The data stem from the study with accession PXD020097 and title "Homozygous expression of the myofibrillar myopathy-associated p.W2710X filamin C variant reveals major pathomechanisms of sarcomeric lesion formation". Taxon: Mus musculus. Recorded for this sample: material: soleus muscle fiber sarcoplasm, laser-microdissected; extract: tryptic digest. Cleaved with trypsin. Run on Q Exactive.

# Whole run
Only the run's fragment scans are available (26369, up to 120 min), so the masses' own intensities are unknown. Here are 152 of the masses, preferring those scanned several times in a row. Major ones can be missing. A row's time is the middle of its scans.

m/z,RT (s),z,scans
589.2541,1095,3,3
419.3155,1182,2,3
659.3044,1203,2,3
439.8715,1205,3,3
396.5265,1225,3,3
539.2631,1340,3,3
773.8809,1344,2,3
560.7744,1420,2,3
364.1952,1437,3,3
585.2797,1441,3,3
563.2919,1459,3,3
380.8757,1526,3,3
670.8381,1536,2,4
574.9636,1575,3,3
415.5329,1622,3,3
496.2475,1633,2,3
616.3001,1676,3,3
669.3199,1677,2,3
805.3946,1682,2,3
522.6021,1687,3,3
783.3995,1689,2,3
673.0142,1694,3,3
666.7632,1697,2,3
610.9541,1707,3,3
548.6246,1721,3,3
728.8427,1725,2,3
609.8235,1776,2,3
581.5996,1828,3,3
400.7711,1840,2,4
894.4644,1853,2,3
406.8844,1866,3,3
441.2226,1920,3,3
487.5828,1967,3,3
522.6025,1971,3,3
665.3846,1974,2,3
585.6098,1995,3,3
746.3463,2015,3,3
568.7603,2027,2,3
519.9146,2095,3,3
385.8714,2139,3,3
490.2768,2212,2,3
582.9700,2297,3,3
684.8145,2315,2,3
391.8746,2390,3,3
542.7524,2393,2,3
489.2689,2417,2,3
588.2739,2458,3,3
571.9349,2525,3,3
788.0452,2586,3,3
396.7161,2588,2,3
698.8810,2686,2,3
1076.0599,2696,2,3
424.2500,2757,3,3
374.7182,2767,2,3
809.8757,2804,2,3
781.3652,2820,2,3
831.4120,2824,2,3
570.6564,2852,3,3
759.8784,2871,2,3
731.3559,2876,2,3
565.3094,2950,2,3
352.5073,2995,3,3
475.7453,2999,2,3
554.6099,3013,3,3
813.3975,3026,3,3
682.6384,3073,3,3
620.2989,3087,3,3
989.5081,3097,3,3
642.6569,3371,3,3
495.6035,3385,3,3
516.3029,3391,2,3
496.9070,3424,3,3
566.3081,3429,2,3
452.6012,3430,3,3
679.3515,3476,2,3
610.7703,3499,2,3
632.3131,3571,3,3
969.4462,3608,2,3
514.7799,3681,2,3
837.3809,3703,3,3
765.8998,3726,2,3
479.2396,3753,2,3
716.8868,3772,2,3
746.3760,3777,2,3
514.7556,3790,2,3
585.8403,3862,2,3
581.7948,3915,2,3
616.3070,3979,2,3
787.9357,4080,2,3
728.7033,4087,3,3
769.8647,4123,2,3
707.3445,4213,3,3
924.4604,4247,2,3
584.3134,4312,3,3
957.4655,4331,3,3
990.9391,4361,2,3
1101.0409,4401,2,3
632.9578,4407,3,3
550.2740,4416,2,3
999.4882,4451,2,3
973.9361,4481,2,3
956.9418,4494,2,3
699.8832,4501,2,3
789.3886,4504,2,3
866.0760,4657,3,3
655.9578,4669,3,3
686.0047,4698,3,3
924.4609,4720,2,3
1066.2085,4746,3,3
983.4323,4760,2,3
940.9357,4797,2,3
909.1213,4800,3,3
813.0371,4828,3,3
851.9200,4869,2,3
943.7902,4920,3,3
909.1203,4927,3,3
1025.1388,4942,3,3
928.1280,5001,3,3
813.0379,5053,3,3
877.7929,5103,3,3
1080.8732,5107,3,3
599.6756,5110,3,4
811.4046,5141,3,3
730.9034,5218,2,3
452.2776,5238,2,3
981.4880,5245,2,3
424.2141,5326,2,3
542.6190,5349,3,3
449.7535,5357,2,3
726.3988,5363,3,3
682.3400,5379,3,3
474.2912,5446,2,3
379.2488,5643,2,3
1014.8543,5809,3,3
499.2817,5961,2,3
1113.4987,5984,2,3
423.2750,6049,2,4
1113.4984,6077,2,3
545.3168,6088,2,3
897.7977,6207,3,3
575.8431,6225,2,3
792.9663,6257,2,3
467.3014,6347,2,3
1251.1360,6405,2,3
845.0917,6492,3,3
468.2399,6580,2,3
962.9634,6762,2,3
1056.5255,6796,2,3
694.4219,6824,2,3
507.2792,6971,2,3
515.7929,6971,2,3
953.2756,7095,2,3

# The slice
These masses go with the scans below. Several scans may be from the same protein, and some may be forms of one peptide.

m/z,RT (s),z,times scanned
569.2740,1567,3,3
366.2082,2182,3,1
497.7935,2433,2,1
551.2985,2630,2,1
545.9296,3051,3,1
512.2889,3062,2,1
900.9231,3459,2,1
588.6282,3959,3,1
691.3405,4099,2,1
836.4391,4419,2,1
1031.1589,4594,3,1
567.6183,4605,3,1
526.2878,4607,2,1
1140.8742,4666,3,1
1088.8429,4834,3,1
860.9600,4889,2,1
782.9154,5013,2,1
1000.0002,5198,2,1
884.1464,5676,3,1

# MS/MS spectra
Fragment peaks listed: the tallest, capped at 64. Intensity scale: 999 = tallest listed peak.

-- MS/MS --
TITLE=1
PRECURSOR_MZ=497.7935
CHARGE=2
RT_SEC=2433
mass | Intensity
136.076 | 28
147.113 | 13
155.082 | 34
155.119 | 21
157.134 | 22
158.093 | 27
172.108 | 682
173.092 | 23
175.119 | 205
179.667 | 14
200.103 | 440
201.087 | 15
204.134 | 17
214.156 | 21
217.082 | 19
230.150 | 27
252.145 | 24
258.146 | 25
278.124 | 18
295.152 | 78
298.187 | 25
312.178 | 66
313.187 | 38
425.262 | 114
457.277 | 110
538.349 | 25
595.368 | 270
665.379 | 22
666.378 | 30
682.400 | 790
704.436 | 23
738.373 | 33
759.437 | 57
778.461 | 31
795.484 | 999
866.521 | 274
Annotated peaks: 147.11 = y1 +K, 682.40 = y5, 795.48 = y6 +L, 866.52 = y7 +A, 200.10 = b2 +QA, 313.19 = b3 +L, 665.38 = y5-NH3, 778.46 = y6-NH3, 172.11 = a2
Candidate peptides:
  QALEHLRK, 0.90
Source protein: E3 ubiquitin-protein ligase TRIM68 (Trim68, Q8K243)

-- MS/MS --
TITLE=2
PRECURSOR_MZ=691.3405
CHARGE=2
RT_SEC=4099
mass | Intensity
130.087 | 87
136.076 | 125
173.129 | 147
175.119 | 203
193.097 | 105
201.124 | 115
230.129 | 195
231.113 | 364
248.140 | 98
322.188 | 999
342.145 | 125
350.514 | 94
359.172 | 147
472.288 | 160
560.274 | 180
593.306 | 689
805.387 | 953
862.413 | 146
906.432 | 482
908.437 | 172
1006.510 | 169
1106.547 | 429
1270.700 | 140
Annotated peaks: 175.12 = y1 +R, 322.19 = y2 +F, 593.31 = y5 +GVD, 805.39 = y7 +PD, 906.43 = y8 +T, 1106.55 = y10 +TV, 359.17 = b3-H2O, 560.27 = b5-NH3, 248.14 = a2, 173.13 = int. TV-CO, 201.12 = int. TV
Candidate peptides:
  QFTVTPDGVDFR, 0.99
Source protein: Carnitine O-palmitoyltransferase 1, muscle isoform (Cpt1b, Q924X2)

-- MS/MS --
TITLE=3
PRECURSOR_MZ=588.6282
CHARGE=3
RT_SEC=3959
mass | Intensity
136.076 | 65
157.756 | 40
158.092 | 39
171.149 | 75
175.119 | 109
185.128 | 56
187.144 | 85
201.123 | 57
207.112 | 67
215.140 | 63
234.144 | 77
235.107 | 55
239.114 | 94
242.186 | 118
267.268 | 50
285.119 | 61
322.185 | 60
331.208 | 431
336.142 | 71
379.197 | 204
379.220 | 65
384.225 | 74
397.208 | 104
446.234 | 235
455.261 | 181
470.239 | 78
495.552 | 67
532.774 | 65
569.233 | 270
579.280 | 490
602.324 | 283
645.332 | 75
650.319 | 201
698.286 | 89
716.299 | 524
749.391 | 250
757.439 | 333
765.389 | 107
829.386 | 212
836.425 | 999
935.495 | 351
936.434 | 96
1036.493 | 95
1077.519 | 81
Annotated peaks: 175.12 = y1 +R, 331.21 = y3 +VG, 446.23 = y4 +D, 602.32 = y5 +K[Formyl], 749.39 = y6 +F, 836.43 = y7 +S, 935.50 = y8 +V, 239.11 = b2 +TH, 569.23 = b5 +SDQ, 285.12 = b5++, 716.30 = b6 +F, 829.39 = b7 +L, 158.09 = y1-NH3, 698.29 = b6-H2O, 207.11 = int. SF-CO, 235.11 = int. SF
Candidate peptides:
  THSDQFLVSFK[Formyl]DVGR, 0.90
Source protein: ATP synthase F(1) complex subunit gamma, mitochondrial (Atp5f1c, Q91VR2)

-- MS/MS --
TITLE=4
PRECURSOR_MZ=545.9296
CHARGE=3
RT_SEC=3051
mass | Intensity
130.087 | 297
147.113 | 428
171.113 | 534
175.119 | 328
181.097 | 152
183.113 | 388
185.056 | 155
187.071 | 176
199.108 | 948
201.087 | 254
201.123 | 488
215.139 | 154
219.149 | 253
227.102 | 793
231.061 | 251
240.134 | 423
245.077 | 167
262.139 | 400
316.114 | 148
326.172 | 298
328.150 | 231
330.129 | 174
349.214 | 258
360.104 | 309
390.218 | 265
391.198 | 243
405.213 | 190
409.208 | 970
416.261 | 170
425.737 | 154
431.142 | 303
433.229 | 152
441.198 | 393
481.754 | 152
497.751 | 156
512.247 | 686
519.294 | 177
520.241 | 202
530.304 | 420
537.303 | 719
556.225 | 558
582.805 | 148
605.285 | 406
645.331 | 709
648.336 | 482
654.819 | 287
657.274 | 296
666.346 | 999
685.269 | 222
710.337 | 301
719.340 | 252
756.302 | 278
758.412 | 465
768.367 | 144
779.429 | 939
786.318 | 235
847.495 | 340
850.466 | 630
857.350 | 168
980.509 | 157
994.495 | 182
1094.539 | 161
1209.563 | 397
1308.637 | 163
Annotated peaks: 147.11 = y1 +K, 262.14 = y2 +D, 409.21 = y3 +F, 537.30 = y4 +K, 666.35 = y5 +E, 779.43 = y6 +L, 390.22 = y6++, 850.47 = y7 +A, 425.74 = y7++, 1094.54 = y9 +DE, 1209.56 = y10 +D, 605.29 = y10++, 1308.64 = y11 +V, 654.82 = y11++, 719.34 = y12++ +E, 512.25 = y13+++ +P, 199.11 = b2 +TP, 328.15 = b3 +E, 657.27 = b6 +VDD, 786.32 = b7 +E, 857.35 = b8 +A, 130.09 = y1-NH3, 391.20 = y3-H2O, 519.29 = y4-H2O, 648.34 = y5-H2O, 710.34 = y12-H2O++, 181.10 = b2-H2O, 171.11 = a2, 201.09 = int. EA, 227.10 = int. PE, 231.06 = int. DD, 245.08 = int. DE, 316.11 = int. DEA, 326.17 = int. PEV, 330.13 = int. VDD, 360.10 = int. DDE, 405.21 = int. EKF, 431.14 = int. DDEA, 441.20 = int. PEVD, 520.24 = int. EKFD, 556.23 = int. PEVDD, 685.27 = int. PEVDDE
Candidate peptides:
  TPEVDDEALEKFDK, 0.98
Source protein: Beta-lactoglobulin (LGB, P02754, Bos taurus), a common contaminant

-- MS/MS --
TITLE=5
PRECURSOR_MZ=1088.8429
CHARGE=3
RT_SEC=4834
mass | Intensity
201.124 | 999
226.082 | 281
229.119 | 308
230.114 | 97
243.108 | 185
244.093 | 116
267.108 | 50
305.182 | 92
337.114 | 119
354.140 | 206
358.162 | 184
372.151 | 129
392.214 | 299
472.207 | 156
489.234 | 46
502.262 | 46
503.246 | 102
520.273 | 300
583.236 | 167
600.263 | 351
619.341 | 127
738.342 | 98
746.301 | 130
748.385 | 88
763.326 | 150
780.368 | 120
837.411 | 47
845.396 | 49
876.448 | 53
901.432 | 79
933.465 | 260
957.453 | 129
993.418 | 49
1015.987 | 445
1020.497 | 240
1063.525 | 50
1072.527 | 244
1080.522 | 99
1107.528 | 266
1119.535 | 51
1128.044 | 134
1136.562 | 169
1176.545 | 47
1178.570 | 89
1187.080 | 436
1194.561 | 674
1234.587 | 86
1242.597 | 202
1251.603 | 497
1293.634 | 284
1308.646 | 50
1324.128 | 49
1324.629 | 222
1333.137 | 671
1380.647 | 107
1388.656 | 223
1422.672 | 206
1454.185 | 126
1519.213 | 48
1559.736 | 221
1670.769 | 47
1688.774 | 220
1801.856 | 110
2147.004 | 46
Annotated peaks: 305.18 = y3 +SAK, 392.21 = y4 +S, 520.27 = y5 +Q, 619.34 = y6 +V, 748.39 = y7 +E, 876.45 = y8 +Q, 933.47 = y9 +G, 1020.50 = y10 +S, 1107.53 = y11 +S, 1194.56 = y12 +S, 1293.63 = y13 +V, 1422.67 = y14 +E, 1559.74 = y15 +H, 780.37 = y15++, 1688.77 = y16 +E, 1801.86 = y17 +I, 901.43 = y17++, 1015.99 = y19++ +TQ, 1072.53 = y20++ +I, 1136.56 = y21++ +Q, 1187.08 = y22++ +T, 1251.60 = y23++ +E, 1333.14 = y24++ +Y, 1454.19 = y26++ +NQ, 229.12 = b2 +DI, 358.16 = b3 +E, 472.21 = b4 +N, 600.26 = b5 +Q, 763.33 = b6 +Y, 993.42 = b8 +ET, 502.26 = y5-H2O, 503.25 = y5-NH3, 1176.55 = y12-H2O, 1670.77 = y16-H2O, 1063.53 = y20-H2O++, 1128.04 = y21-NH3++, 1178.57 = y22-NH3++, 1242.60 = y23-H2O++, 1324.13 = y24-H2O++, 1324.63 = y24-NH3++, 1388.66 = y25-NH3++, 583.24 = b5-NH3, 746.30 = b6-NH3, 201.12 = a2, 226.08 = int. EN-H2O, 230.11 = int. TQ, 243.11 = int. NQ, 244.09 = int. EN, 267.11 = int. EH, 354.14 = int. ENQ-H2O, 372.15 = int. ENQ
Candidate peptides:
  DIENQYETQITQIEHEVSSSGQEVQSSAK, 0.99
Source protein: Keratin, type I cytoskeletal 9 (KRT9, P35527, Homo sapiens) (or a close relative), a common contaminant

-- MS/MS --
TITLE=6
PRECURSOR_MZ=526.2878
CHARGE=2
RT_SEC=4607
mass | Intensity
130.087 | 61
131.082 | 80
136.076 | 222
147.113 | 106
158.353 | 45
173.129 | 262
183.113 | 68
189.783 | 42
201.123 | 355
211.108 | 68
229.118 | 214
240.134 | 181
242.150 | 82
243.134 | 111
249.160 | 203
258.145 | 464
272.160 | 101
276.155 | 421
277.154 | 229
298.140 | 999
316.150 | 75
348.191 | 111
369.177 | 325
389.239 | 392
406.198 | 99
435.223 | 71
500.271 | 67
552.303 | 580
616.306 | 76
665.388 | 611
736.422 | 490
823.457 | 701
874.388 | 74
Annotated peaks: 147.11 = y1 +K, 276.16 = y2 +E, 389.24 = y3 +L, 552.30 = y4 +Y, 665.39 = y5 +I, 736.42 = y6 +A, 823.46 = y7 +S, 229.12 = b2 +[Formyl]-SL, 316.15 = b3 +S, 500.27 = b5 +AI, 130.09 = y1-NH3, 258.15 = y2-H2O, 211.11 = b2-H2O, 298.14 = b3-H2O, 369.18 = b4-H2O, 201.12 = a2, 243.13 = int. LE, 249.16 = int. IY-CO, 272.16 = int. LSA, 277.15 = int. IY, 348.19 = int. AIY, 406.20 = int. YLE, 435.22 = int. SAIY, 136.08 = imm. Y
Candidate peptides:
  [Formyl]-SLSAIYLEK, 0.85
Source protein: Plectin (Plec, Q9QXS1)

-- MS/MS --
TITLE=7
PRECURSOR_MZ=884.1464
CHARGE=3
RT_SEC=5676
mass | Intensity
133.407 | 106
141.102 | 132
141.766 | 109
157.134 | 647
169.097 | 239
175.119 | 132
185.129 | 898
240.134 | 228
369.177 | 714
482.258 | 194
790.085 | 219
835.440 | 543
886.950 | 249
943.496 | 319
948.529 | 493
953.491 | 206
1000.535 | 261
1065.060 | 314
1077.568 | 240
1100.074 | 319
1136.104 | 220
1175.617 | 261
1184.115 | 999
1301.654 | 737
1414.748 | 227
Annotated peaks: 175.12 = y1 +R, 835.44 = y6, 948.53 = y7 +L, 1077.57 = y8 +E, 1301.65 = y10 +SH, 1414.75 = y11 +I, 886.95 = y15++, 943.50 = y16++ +L, 1100.07 = y19++ +AEL, 1184.12 = y21++ +PA, 185.13 = b2 +AL, 1175.62 = y21-NH3++, 157.13 = a2, 141.10 = int. PA-CO, 169.10 = int. PA, 240.13 = int. PAA, 369.18 = int. PAAE, 482.26 = int. PAAEL
Candidate peptides:
  ALVPAAELLDSGVISHELYQQLQR, 0.90
Source protein: Plectin (Plec, Q9QXS1)

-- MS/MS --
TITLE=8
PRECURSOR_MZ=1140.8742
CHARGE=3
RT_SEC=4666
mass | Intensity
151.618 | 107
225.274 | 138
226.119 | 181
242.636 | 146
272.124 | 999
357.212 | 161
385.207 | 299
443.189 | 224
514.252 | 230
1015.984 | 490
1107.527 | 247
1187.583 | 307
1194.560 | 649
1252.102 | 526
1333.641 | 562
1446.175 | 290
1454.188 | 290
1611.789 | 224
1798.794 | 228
Annotated peaks: 1107.53 = y11, 1194.56 = y12 +S, 1015.98 = y19++, 1454.19 = y26++, 272.12 = b2 +K[Formyl]D, 385.21 = b3 +I, 514.25 = b4 +E, 357.21 = a3
Candidate peptides:
  K[Formyl]DIENQYETQITQIEHEVSSSGQEVQSSAK, 0.40
Source protein: Keratin, type I cytoskeletal 9 (KRT9, P35527, Homo sapiens) (or a close relative), a common contaminant, if the peptide is right

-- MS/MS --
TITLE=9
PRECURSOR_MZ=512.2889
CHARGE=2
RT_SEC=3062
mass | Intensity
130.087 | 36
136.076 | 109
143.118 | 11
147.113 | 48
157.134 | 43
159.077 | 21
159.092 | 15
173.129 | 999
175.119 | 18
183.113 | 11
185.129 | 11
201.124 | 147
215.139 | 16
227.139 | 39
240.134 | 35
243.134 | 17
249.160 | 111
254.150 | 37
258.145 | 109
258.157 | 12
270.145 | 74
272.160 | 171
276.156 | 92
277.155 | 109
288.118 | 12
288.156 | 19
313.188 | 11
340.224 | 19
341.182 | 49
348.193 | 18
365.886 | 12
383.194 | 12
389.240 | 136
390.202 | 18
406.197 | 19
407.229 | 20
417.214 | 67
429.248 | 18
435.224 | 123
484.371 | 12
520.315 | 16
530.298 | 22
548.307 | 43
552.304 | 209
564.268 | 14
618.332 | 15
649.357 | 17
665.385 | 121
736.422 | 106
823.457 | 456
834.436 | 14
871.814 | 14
Relative to scan 6, this peptide measures about 28.00 Da lighter. Recurring here: that scan's y1, y2, y3, y4, y5, y6 and y7. Moved by the same mass: scan 6's b2 to 201.12, b3 to 288.16.
Annotated peaks: 147.11 = y1 +K, 276.16 = y2 +E, 389.24 = y3 +L, 552.30 = y4 +Y, 665.39 = y5 +I, 736.42 = y6 +A, 823.46 = y7 +S, 201.12 = b2 +SL, 288.16 = b3 +S, 130.09 = y1-NH3, 258.15 = y2-H2O, 183.11 = b2-H2O, 270.15 = b3-H2O, 341.18 = b4-H2O, 173.13 = a2, 157.13 = int. AI-CO, 159.08 = int. SA, 185.13 = int. AI, 215.14 = int. LE-CO, 243.13 = int. LE, 249.16 = int. IY-CO, 254.15 = int. LSA-H2O, 272.16 = int. LSA, 277.16 = int. IY, 348.19 = int. AIY, 406.20 = int. YLE, 435.22 = int. SAIY, 136.08 = imm. Y
Candidate peptides:
  SLSAIYLEK, 0.99
Source protein: Plectin (Plec, Q9QXS1)

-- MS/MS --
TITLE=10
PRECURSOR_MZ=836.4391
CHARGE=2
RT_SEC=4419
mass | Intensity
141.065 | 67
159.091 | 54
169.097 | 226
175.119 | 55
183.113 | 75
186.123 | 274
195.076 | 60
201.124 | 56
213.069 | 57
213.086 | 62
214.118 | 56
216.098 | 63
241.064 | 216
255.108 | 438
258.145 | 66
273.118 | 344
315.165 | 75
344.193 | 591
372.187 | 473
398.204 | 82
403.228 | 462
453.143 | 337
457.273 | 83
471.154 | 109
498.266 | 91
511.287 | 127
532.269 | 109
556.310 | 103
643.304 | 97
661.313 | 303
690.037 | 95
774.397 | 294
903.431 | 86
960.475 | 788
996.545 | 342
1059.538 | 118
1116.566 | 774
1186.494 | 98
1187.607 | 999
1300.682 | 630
Annotated peaks: 403.23 = y4, 532.27 = y5 +E, 661.31 = y6 +E, 774.40 = y7 +L, 960.48 = y8 +W, 1059.54 = y9 +V, 1116.57 = y10 +G, 1187.61 = y11 +A, 1300.68 = y12 +I, 273.12 = b3 +GTN, 372.19 = b4 +V, 556.31 = b6 +IA, 258.15 = y2-NH3, 315.17 = y3-NH3, 643.30 = y6-H2O, 141.07 = b2-H2O, 255.11 = b3-H2O, 344.19 = a4, 186.12 = int. NV-CO, 214.12 = int. NV, 216.10 = int. TN, 159.09 = imm. W
Candidate peptides:
  GTNVIAGVWLEEAGQK, 0.99
Source protein: Plectin (Plec, Q9QXS1)

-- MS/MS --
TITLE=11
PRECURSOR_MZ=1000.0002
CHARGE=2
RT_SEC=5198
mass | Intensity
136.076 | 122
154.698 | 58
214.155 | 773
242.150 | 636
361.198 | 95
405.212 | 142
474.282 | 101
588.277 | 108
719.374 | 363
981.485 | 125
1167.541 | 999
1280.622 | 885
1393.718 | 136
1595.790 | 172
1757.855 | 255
Annotated peaks: 361.20 = y2 +WR, 474.28 = y3 +L, 981.49 = y7, 1167.54 = y9 +GE, 1280.62 = y10 +L, 1393.72 = y11 +I, 1757.86 = y14 +YSN, 242.15 = b2 +[Carbamidomethyl]-AL, 405.21 = b3 +Y, 719.37 = b6 +SNI, 588.28 = b5-H2O, 214.16 = a2, 136.08 = imm. Y
Candidate peptides:
  [Carbamidomethyl]-ALYSNILGEENTYLWR, 0.75
Source protein: Solute carrier family 25 member 3 (Slc25a3, Q8VEM8), if the peptide is right

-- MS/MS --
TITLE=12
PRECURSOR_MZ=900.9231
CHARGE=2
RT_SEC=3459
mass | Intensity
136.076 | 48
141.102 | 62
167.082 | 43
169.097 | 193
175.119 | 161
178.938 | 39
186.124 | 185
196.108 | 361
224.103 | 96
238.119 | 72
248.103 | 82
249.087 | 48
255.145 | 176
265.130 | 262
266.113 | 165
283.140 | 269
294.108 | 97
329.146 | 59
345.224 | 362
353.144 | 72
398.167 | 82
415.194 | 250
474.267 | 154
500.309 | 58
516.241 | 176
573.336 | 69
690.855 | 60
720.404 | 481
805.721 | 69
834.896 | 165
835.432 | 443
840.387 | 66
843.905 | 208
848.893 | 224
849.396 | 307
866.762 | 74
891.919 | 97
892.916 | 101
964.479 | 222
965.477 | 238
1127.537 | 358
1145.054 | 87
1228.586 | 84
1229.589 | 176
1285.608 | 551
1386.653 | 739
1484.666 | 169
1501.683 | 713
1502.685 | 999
Annotated peaks: 175.12 = y1 +R, 345.22 = y3 +GL, 474.27 = y4 +E, 573.34 = y5 +V, 720.40 = y6 +F, 835.43 = y7 +D, 964.48 = y8 +E, 1127.54 = y9 +Y, 1228.59 = y10 +T, 1285.61 = y11 +G, 1386.65 = y12 +T, 1501.68 = y13 +D, 415.19 = b3 +[Carbamidomethyl]-NKD, 516.24 = b4 +T, 1484.67 = y13-NH3, 283.14 = b2-NH3, 398.17 = b3-NH3, 891.92 = precursor-H2O++, 136.08 = imm. Y, 965.48 = y8 M+1, 1502.69 = y13 M+1
Candidate peptides:
  [Carbamidomethyl]-NKDTGTYEDFVEGLR, 0.70
  NK[Carbamidomethyl]DTGTYEDFVEGLR, 0.20
Too few site-determining ions to place the modification firmly.
Source protein: Myosin light chain 3 (Myl3, P09542)

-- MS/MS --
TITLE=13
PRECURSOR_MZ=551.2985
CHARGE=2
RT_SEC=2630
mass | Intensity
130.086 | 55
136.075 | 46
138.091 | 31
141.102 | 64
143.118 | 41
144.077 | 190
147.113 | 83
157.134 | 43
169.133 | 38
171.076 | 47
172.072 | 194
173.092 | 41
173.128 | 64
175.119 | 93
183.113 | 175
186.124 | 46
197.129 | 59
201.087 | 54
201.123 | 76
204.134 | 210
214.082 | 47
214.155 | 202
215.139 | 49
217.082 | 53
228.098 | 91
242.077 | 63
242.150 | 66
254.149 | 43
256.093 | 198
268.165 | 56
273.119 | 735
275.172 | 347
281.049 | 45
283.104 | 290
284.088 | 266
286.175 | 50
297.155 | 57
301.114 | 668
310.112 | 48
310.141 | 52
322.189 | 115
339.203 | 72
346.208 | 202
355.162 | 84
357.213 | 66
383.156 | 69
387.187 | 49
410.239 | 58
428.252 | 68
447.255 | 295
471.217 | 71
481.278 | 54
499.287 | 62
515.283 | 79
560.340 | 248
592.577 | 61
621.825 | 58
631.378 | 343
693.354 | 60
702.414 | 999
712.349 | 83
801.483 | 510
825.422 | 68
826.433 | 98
Annotated peaks: 147.11 = y1 +K, 204.13 = y2 +G, 275.17 = y3 +A, 346.21 = y4 +A, 447.26 = y5 +T, 560.34 = y6 +L, 631.38 = y7 +A, 702.41 = y8 +A, 801.48 = y9 +V, 172.07 = b1 +[Carbamidomethyl]-N, 301.11 = b2 +E, 471.22 = b4 +VA, 130.09 = y1-NH3, 186.12 = y2-H2O, 283.10 = b2-H2O, 284.09 = b2-NH3, 383.16 = b3-NH3, 144.08 = a1, 273.12 = a2, 173.09 = int. TA, 197.13 = int. LT-H2O, 215.14 = int. LT, 242.15 = int. VAA, 268.17 = int. ALT-H2O, 286.18 = int. ALT, 357.21 = int. AALT
Candidate peptides:
  [Carbamidomethyl]-NEVAALTAAGK, 0.80
Source protein: ATP synthase F(1) complex subunit gamma, mitochondrial (Atp5f1c, Q91VR2), if the peptide is right

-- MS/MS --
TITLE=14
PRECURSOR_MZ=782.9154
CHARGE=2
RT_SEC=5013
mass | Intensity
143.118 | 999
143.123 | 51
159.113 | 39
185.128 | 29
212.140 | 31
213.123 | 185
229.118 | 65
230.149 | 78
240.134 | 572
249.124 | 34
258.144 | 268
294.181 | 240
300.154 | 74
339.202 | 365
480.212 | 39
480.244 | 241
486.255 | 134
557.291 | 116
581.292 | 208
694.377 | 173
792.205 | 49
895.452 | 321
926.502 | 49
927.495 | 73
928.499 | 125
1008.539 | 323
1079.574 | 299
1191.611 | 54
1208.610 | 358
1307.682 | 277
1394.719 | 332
Annotated peaks: 294.18 = y2 +FK, 480.24 = y4 +GE, 581.29 = y5 +T, 694.38 = y6 +L, 895.45 = y8 +NS, 1008.54 = y9 +L, 1079.57 = y10 +A, 1208.61 = y11 +E, 1307.68 = y12 +V, 1394.72 = y13 +S, 258.14 = b2 +[Carbamidomethyl]-LS, 486.26 = b4 +VE, 557.29 = b5 +A, 240.13 = b2-H2O, 339.20 = b3-H2O, 143.12 = a1, 230.15 = a2, 185.13 = int. AL, 229.12 = int. VE, 300.15 = int. VEA
Candidate peptides:
  [Carbamidomethyl]-LSVEALNSLTGEFK, 0.85
Source protein: Creatine kinase M-type (Ckm, P07310)

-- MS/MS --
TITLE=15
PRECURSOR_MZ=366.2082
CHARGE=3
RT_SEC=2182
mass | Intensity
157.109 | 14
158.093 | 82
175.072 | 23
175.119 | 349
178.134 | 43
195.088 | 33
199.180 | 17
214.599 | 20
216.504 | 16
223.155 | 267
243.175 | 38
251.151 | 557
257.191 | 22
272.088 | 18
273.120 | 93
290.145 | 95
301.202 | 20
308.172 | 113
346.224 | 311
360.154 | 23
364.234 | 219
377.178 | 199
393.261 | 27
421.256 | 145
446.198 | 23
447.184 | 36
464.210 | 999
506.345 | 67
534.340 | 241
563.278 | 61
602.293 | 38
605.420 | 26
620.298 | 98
Annotated peaks: 175.12 = y1 +R, 290.15 = y2 +D, 377.18 = y3 +S, 464.21 = y4 +S, 563.28 = y5 +V, 620.30 = y6 +G, 251.15 = b2 +HL, 364.23 = b3 +I, 534.34 = b5 +IG, 157.11 = y1-H2O, 158.09 = y1-NH3, 273.12 = y2-NH3, 360.15 = y3-NH3, 446.20 = y4-H2O, 447.18 = y4-NH3, 602.29 = y6-H2O, 346.22 = b3-H2O, 223.16 = a2, 506.35 = a5, 175.07 = int. SS
Candidate peptides:
  HLIIGVSSDR, 0.99
Source protein: ATP synthase F(1) complex subunit gamma, mitochondrial (Atp5f1c, Q91VR2)

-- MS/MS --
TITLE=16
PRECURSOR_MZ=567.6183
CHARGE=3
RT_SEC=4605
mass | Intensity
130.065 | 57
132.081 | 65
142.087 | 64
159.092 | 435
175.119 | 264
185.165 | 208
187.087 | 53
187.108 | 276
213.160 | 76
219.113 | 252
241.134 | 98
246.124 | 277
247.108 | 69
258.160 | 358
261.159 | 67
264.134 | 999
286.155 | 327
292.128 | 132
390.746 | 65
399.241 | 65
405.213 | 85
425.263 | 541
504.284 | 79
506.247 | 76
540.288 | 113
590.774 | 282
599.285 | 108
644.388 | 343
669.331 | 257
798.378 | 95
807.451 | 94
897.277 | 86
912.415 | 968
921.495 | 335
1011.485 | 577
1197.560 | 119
Annotated peaks: 175.12 = y1 +R, 425.26 = y3 +HL, 540.29 = y4 +D, 669.33 = y5 +E, 798.38 = y6 +E, 912.42 = y7 +N, 1011.49 = y8 +V, 506.25 = y8++, 1197.56 = y9 +W, 599.29 = y9++, 292.13 = b2 +[Carbamidomethyl]-SF, 405.21 = b3 +L, 504.28 = b4 +V, 590.77 = y9-NH3++, 264.13 = a2, 185.17 = int. LV-CO, 213.16 = int. LV, 258.16 = int. VW-CO, 261.16 = int. FL, 286.16 = int. VW, 399.24 = int. LVW, 159.09 = imm. W
Candidate peptides:
  [Carbamidomethyl]-SFLVWVNEEDHLR, 0.65
Source protein: Creatine kinase M-type (Ckm, P07310), if the peptide is right

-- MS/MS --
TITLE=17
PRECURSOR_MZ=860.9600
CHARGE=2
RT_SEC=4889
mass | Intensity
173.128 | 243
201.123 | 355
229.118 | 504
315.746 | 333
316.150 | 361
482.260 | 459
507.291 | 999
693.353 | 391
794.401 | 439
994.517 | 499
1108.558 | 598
Annotated peaks: 507.29 = y4, 693.35 = y6 +GE, 794.40 = y7 +T, 994.52 = y9 +SL, 1108.56 = y10 +N, 201.12 = b2 +LS, 482.26 = b5-H2O, 173.13 = a2, 229.12 = int. VE, 316.15 = int. SVE
Candidate peptides:
  LSVEALNSLTGEFK[Formyl]GK, 0.40
Source protein: Creatine kinase M-type (Ckm, P07310), if the peptide is right

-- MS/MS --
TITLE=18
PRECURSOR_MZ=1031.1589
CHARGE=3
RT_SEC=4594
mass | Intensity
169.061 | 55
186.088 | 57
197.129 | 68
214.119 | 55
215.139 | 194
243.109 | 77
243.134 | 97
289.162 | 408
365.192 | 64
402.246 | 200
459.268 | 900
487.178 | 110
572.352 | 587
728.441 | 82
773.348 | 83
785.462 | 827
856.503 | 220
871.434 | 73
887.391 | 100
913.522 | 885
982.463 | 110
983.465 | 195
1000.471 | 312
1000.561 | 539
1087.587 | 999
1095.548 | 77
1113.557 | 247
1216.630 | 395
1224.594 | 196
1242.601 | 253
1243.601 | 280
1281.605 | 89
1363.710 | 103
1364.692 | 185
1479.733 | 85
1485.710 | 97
Annotated peaks: 289.16 = y3 +GGR, 402.25 = y4 +L, 459.27 = y5 +G, 572.35 = y6 +I, 728.44 = y7 +K[Formyl], 785.46 = y8 +G, 856.50 = y9 +A, 913.52 = y10 +G, 1000.56 = y11 +S, 1087.59 = y12 +S, 1216.63 = y13 +E, 243.13 = b2 +EI, 773.35 = b6, 887.39 = b7 +N, 1000.47 = b8 +L, 1113.56 = b9 +L, 1242.60 = b10 +E, 982.46 = b8-H2O, 1095.55 = b9-H2O, 1224.59 = b10-H2O, 1281.61 = b11-H2O, 215.14 = a2, 186.09 = int. GQ, 214.12 = int. GK[Formyl], 243.11 = int. GGQ, 365.19 = int. HNL, 1243.60 = b10 M+1
Candidate peptides:
  EIETYHNLLEGGQEDFESSGAGK[Formyl]IGLGGR, 0.90
Source protein: Keratin, type I cytoskeletal 9 (KRT9, P35527, Homo sapiens) (or a close relative), a common contaminant

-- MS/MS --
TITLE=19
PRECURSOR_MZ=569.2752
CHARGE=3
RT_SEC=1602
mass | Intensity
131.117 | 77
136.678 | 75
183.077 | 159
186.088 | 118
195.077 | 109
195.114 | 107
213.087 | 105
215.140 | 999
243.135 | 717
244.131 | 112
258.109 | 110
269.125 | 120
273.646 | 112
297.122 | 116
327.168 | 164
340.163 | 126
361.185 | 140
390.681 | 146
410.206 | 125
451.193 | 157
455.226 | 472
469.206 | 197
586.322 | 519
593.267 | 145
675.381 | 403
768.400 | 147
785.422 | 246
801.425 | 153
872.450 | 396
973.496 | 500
Annotated peaks: no assignments
Candidate peptides: not identified

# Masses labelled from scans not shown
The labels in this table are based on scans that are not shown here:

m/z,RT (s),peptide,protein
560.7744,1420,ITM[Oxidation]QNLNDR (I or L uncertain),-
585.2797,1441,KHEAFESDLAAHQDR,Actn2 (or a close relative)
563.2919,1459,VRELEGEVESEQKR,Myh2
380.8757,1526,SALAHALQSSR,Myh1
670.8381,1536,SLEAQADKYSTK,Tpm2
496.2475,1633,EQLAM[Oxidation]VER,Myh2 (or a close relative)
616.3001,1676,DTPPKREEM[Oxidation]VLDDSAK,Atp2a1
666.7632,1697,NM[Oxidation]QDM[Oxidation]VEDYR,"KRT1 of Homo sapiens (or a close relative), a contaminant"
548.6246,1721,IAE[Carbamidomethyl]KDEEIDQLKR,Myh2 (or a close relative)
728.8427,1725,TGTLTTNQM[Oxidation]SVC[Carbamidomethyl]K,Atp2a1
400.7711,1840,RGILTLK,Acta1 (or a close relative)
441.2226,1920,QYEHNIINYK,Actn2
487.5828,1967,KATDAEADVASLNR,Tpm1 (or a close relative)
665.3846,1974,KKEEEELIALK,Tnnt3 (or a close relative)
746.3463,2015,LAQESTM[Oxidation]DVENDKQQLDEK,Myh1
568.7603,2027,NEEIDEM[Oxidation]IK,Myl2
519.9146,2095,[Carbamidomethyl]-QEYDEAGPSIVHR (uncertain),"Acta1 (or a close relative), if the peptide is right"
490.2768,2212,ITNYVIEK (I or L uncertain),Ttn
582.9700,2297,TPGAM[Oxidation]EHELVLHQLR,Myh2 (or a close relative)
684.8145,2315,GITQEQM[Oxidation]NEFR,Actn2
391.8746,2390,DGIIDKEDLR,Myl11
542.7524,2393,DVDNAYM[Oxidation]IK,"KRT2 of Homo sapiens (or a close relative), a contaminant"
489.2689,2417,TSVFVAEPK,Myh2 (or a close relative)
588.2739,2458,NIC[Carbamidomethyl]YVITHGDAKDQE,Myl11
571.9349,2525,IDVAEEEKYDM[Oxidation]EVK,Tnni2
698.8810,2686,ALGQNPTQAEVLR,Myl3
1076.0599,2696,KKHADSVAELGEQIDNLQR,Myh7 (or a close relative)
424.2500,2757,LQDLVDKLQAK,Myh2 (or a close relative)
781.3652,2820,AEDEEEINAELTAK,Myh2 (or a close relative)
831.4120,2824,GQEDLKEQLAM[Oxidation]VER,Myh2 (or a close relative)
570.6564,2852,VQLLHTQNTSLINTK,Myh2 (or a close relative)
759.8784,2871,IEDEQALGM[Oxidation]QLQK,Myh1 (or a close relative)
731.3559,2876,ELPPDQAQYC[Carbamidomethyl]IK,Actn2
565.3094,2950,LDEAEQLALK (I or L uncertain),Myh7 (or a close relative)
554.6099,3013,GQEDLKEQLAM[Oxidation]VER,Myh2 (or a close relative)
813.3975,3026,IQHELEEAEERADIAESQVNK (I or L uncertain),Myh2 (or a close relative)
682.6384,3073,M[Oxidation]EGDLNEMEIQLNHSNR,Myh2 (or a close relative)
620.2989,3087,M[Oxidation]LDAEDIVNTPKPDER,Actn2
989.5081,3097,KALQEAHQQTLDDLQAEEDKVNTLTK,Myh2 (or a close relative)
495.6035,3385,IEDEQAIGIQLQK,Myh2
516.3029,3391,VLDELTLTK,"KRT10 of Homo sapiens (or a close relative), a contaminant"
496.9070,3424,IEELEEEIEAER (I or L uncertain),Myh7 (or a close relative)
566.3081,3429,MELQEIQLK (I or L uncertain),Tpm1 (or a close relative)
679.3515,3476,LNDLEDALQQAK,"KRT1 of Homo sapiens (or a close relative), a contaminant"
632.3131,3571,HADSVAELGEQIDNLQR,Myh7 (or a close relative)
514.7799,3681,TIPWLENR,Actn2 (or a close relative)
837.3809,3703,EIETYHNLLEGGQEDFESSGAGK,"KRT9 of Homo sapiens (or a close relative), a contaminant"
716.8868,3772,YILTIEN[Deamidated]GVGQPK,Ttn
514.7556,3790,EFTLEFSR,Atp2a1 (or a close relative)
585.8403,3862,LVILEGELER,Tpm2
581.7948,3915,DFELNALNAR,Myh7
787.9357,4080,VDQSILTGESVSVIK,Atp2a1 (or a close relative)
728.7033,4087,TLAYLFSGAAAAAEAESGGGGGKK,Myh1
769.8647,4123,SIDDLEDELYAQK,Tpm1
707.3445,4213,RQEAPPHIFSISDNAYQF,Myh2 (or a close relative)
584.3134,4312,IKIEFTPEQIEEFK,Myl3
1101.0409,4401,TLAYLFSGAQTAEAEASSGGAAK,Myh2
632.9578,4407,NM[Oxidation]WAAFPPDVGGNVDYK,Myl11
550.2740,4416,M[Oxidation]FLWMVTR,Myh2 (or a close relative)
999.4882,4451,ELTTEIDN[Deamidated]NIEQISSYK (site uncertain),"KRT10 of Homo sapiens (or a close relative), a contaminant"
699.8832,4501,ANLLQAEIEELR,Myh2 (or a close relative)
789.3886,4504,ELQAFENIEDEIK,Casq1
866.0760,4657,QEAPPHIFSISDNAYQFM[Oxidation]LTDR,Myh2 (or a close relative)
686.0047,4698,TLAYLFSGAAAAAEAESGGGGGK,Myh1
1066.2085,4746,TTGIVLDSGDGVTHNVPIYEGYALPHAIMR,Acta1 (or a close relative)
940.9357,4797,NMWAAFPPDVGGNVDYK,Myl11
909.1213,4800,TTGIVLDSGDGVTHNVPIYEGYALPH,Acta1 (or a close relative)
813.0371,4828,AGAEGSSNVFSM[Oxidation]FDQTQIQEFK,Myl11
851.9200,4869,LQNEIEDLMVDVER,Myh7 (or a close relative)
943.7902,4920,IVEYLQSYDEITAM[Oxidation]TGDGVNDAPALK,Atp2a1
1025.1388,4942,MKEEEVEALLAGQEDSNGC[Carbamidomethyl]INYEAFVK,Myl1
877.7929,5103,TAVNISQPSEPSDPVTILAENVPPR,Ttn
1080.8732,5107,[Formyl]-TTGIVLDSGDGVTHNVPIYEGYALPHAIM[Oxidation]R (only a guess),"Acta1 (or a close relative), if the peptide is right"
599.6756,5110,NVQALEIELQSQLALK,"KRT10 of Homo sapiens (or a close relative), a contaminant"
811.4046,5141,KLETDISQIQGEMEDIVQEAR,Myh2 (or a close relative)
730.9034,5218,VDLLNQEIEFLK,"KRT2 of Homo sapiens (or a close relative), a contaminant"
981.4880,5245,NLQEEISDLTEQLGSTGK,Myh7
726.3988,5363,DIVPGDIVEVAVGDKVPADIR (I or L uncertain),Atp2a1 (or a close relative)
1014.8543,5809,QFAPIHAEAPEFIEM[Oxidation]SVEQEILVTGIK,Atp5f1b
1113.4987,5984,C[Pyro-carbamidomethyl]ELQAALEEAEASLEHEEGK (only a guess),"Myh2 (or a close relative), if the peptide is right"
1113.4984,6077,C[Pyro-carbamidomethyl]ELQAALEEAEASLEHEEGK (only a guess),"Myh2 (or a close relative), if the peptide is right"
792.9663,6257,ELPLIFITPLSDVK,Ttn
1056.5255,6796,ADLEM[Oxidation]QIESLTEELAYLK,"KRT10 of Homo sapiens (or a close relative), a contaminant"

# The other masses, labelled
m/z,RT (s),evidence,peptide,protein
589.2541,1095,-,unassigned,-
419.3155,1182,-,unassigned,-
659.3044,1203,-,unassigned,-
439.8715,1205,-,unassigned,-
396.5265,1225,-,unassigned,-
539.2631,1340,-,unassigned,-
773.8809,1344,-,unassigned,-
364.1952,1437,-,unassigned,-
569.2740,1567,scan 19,unassigned,-
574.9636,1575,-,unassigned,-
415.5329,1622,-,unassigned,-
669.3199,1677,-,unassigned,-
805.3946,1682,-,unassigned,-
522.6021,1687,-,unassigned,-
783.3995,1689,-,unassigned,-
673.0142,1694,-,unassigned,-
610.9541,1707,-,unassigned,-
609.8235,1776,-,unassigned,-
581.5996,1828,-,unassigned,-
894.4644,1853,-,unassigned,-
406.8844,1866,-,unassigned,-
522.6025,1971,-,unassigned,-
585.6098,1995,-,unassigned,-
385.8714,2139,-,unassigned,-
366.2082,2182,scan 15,HLIIGVSSDR,Atp5f1c
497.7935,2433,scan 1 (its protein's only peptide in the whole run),QALEHLRK,Trim68 (rests on one peptide)
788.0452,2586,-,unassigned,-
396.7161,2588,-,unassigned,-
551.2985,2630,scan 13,[Carbamidomethyl]-NEVAALTAAGK (uncertain),"Atp5f1c, if the peptide is right"
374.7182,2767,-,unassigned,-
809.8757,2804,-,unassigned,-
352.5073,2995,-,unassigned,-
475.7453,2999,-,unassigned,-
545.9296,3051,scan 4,TPEVDDEALEKFDK,"LGB of Bos taurus, a contaminant"
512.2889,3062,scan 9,SLSAIYLEK,Plec
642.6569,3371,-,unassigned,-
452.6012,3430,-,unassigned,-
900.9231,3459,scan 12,[Carbamidomethyl]-NKDTGTYEDFVEGLR (site uncertain),Myl3
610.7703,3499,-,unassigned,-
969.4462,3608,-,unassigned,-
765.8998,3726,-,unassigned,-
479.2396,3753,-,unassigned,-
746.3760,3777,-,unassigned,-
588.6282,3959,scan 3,THSDQFLVSFK[Formyl]DVGR,Atp5f1c
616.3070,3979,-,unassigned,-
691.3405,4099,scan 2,QFTVTPDGVDFR,Cpt1b
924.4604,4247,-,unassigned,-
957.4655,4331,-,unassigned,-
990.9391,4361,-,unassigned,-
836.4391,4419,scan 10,GTNVIAGVWLEEAGQK,Plec
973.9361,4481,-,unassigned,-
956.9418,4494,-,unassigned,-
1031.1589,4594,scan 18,EIETYHNLLEGGQEDFESSGAGK[Formyl]IGLGGR,"KRT9 of Homo sapiens (or a close relative), a contaminant"
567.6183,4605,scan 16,[Carbamidomethyl]-SFLVWVNEEDHLR (uncertain),"Ckm, if the peptide is right"
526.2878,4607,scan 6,[Formyl]-SLSAIYLEK,Plec
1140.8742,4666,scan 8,K[Formyl]DIENQYETQITQIEHEVSSSGQEVQSSAK (only a guess),"KRT9 of Homo sapiens (or a close relative), a contaminant, if the peptide is right"
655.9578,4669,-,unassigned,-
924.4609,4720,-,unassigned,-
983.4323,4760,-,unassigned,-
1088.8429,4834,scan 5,DIENQYETQITQIEHEVSSSGQEVQSSAK,"KRT9 of Homo sapiens (or a close relative), a contaminant"
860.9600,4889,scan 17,LSVEALNSLTGEFK[Formyl]GK (only a guess),"Ckm, if the peptide is right"
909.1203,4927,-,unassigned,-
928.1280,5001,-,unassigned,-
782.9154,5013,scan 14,[Carbamidomethyl]-LSVEALNSLTGEFK,Ckm
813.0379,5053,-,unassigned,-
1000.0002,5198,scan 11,[Carbamidomethyl]-ALYSNILGEENTYLWR (uncertain),"Slc25a3, if the peptide is right"
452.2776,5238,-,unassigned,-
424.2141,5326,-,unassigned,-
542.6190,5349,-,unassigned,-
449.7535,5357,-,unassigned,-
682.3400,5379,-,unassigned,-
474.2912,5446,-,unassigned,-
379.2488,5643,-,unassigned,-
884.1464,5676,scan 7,ALVPAAELLDSGVISHELYQQLQR,Plec
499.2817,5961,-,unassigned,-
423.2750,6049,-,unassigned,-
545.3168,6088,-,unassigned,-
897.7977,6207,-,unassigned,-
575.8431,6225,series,"likely a PEG-type polymer or detergent, in a series with steps of C2H4O",-
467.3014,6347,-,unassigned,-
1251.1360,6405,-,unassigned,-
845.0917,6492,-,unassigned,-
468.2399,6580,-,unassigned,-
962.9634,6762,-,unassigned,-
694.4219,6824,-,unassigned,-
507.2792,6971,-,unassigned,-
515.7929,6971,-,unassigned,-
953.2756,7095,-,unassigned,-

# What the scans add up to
- Scans 3 and 15: 2 peptides of ATP synthase F(1) complex subunit gamma, mitochondrial (Atp5f1c, Q91VR2). These scans cover residues 91-100 and 144-158 of its 298 residues. Scan 13 may belong here too.
- Scans 5 and 18: 2 peptides of Keratin, type I cytoskeletal 9 (KRT9, P35527, Homo sapiens), a common contaminant. These scans cover residues 340-368 and 450-478 of its 623 residues. Scan 8 may belong here too.
- Scans 6, 7, 9 and 10: 3 peptides of Plectin (Plec, Q9QXS1). These scans cover residues 1224-1232, 3123-3146 and 3166-3181 of its 4691 residues.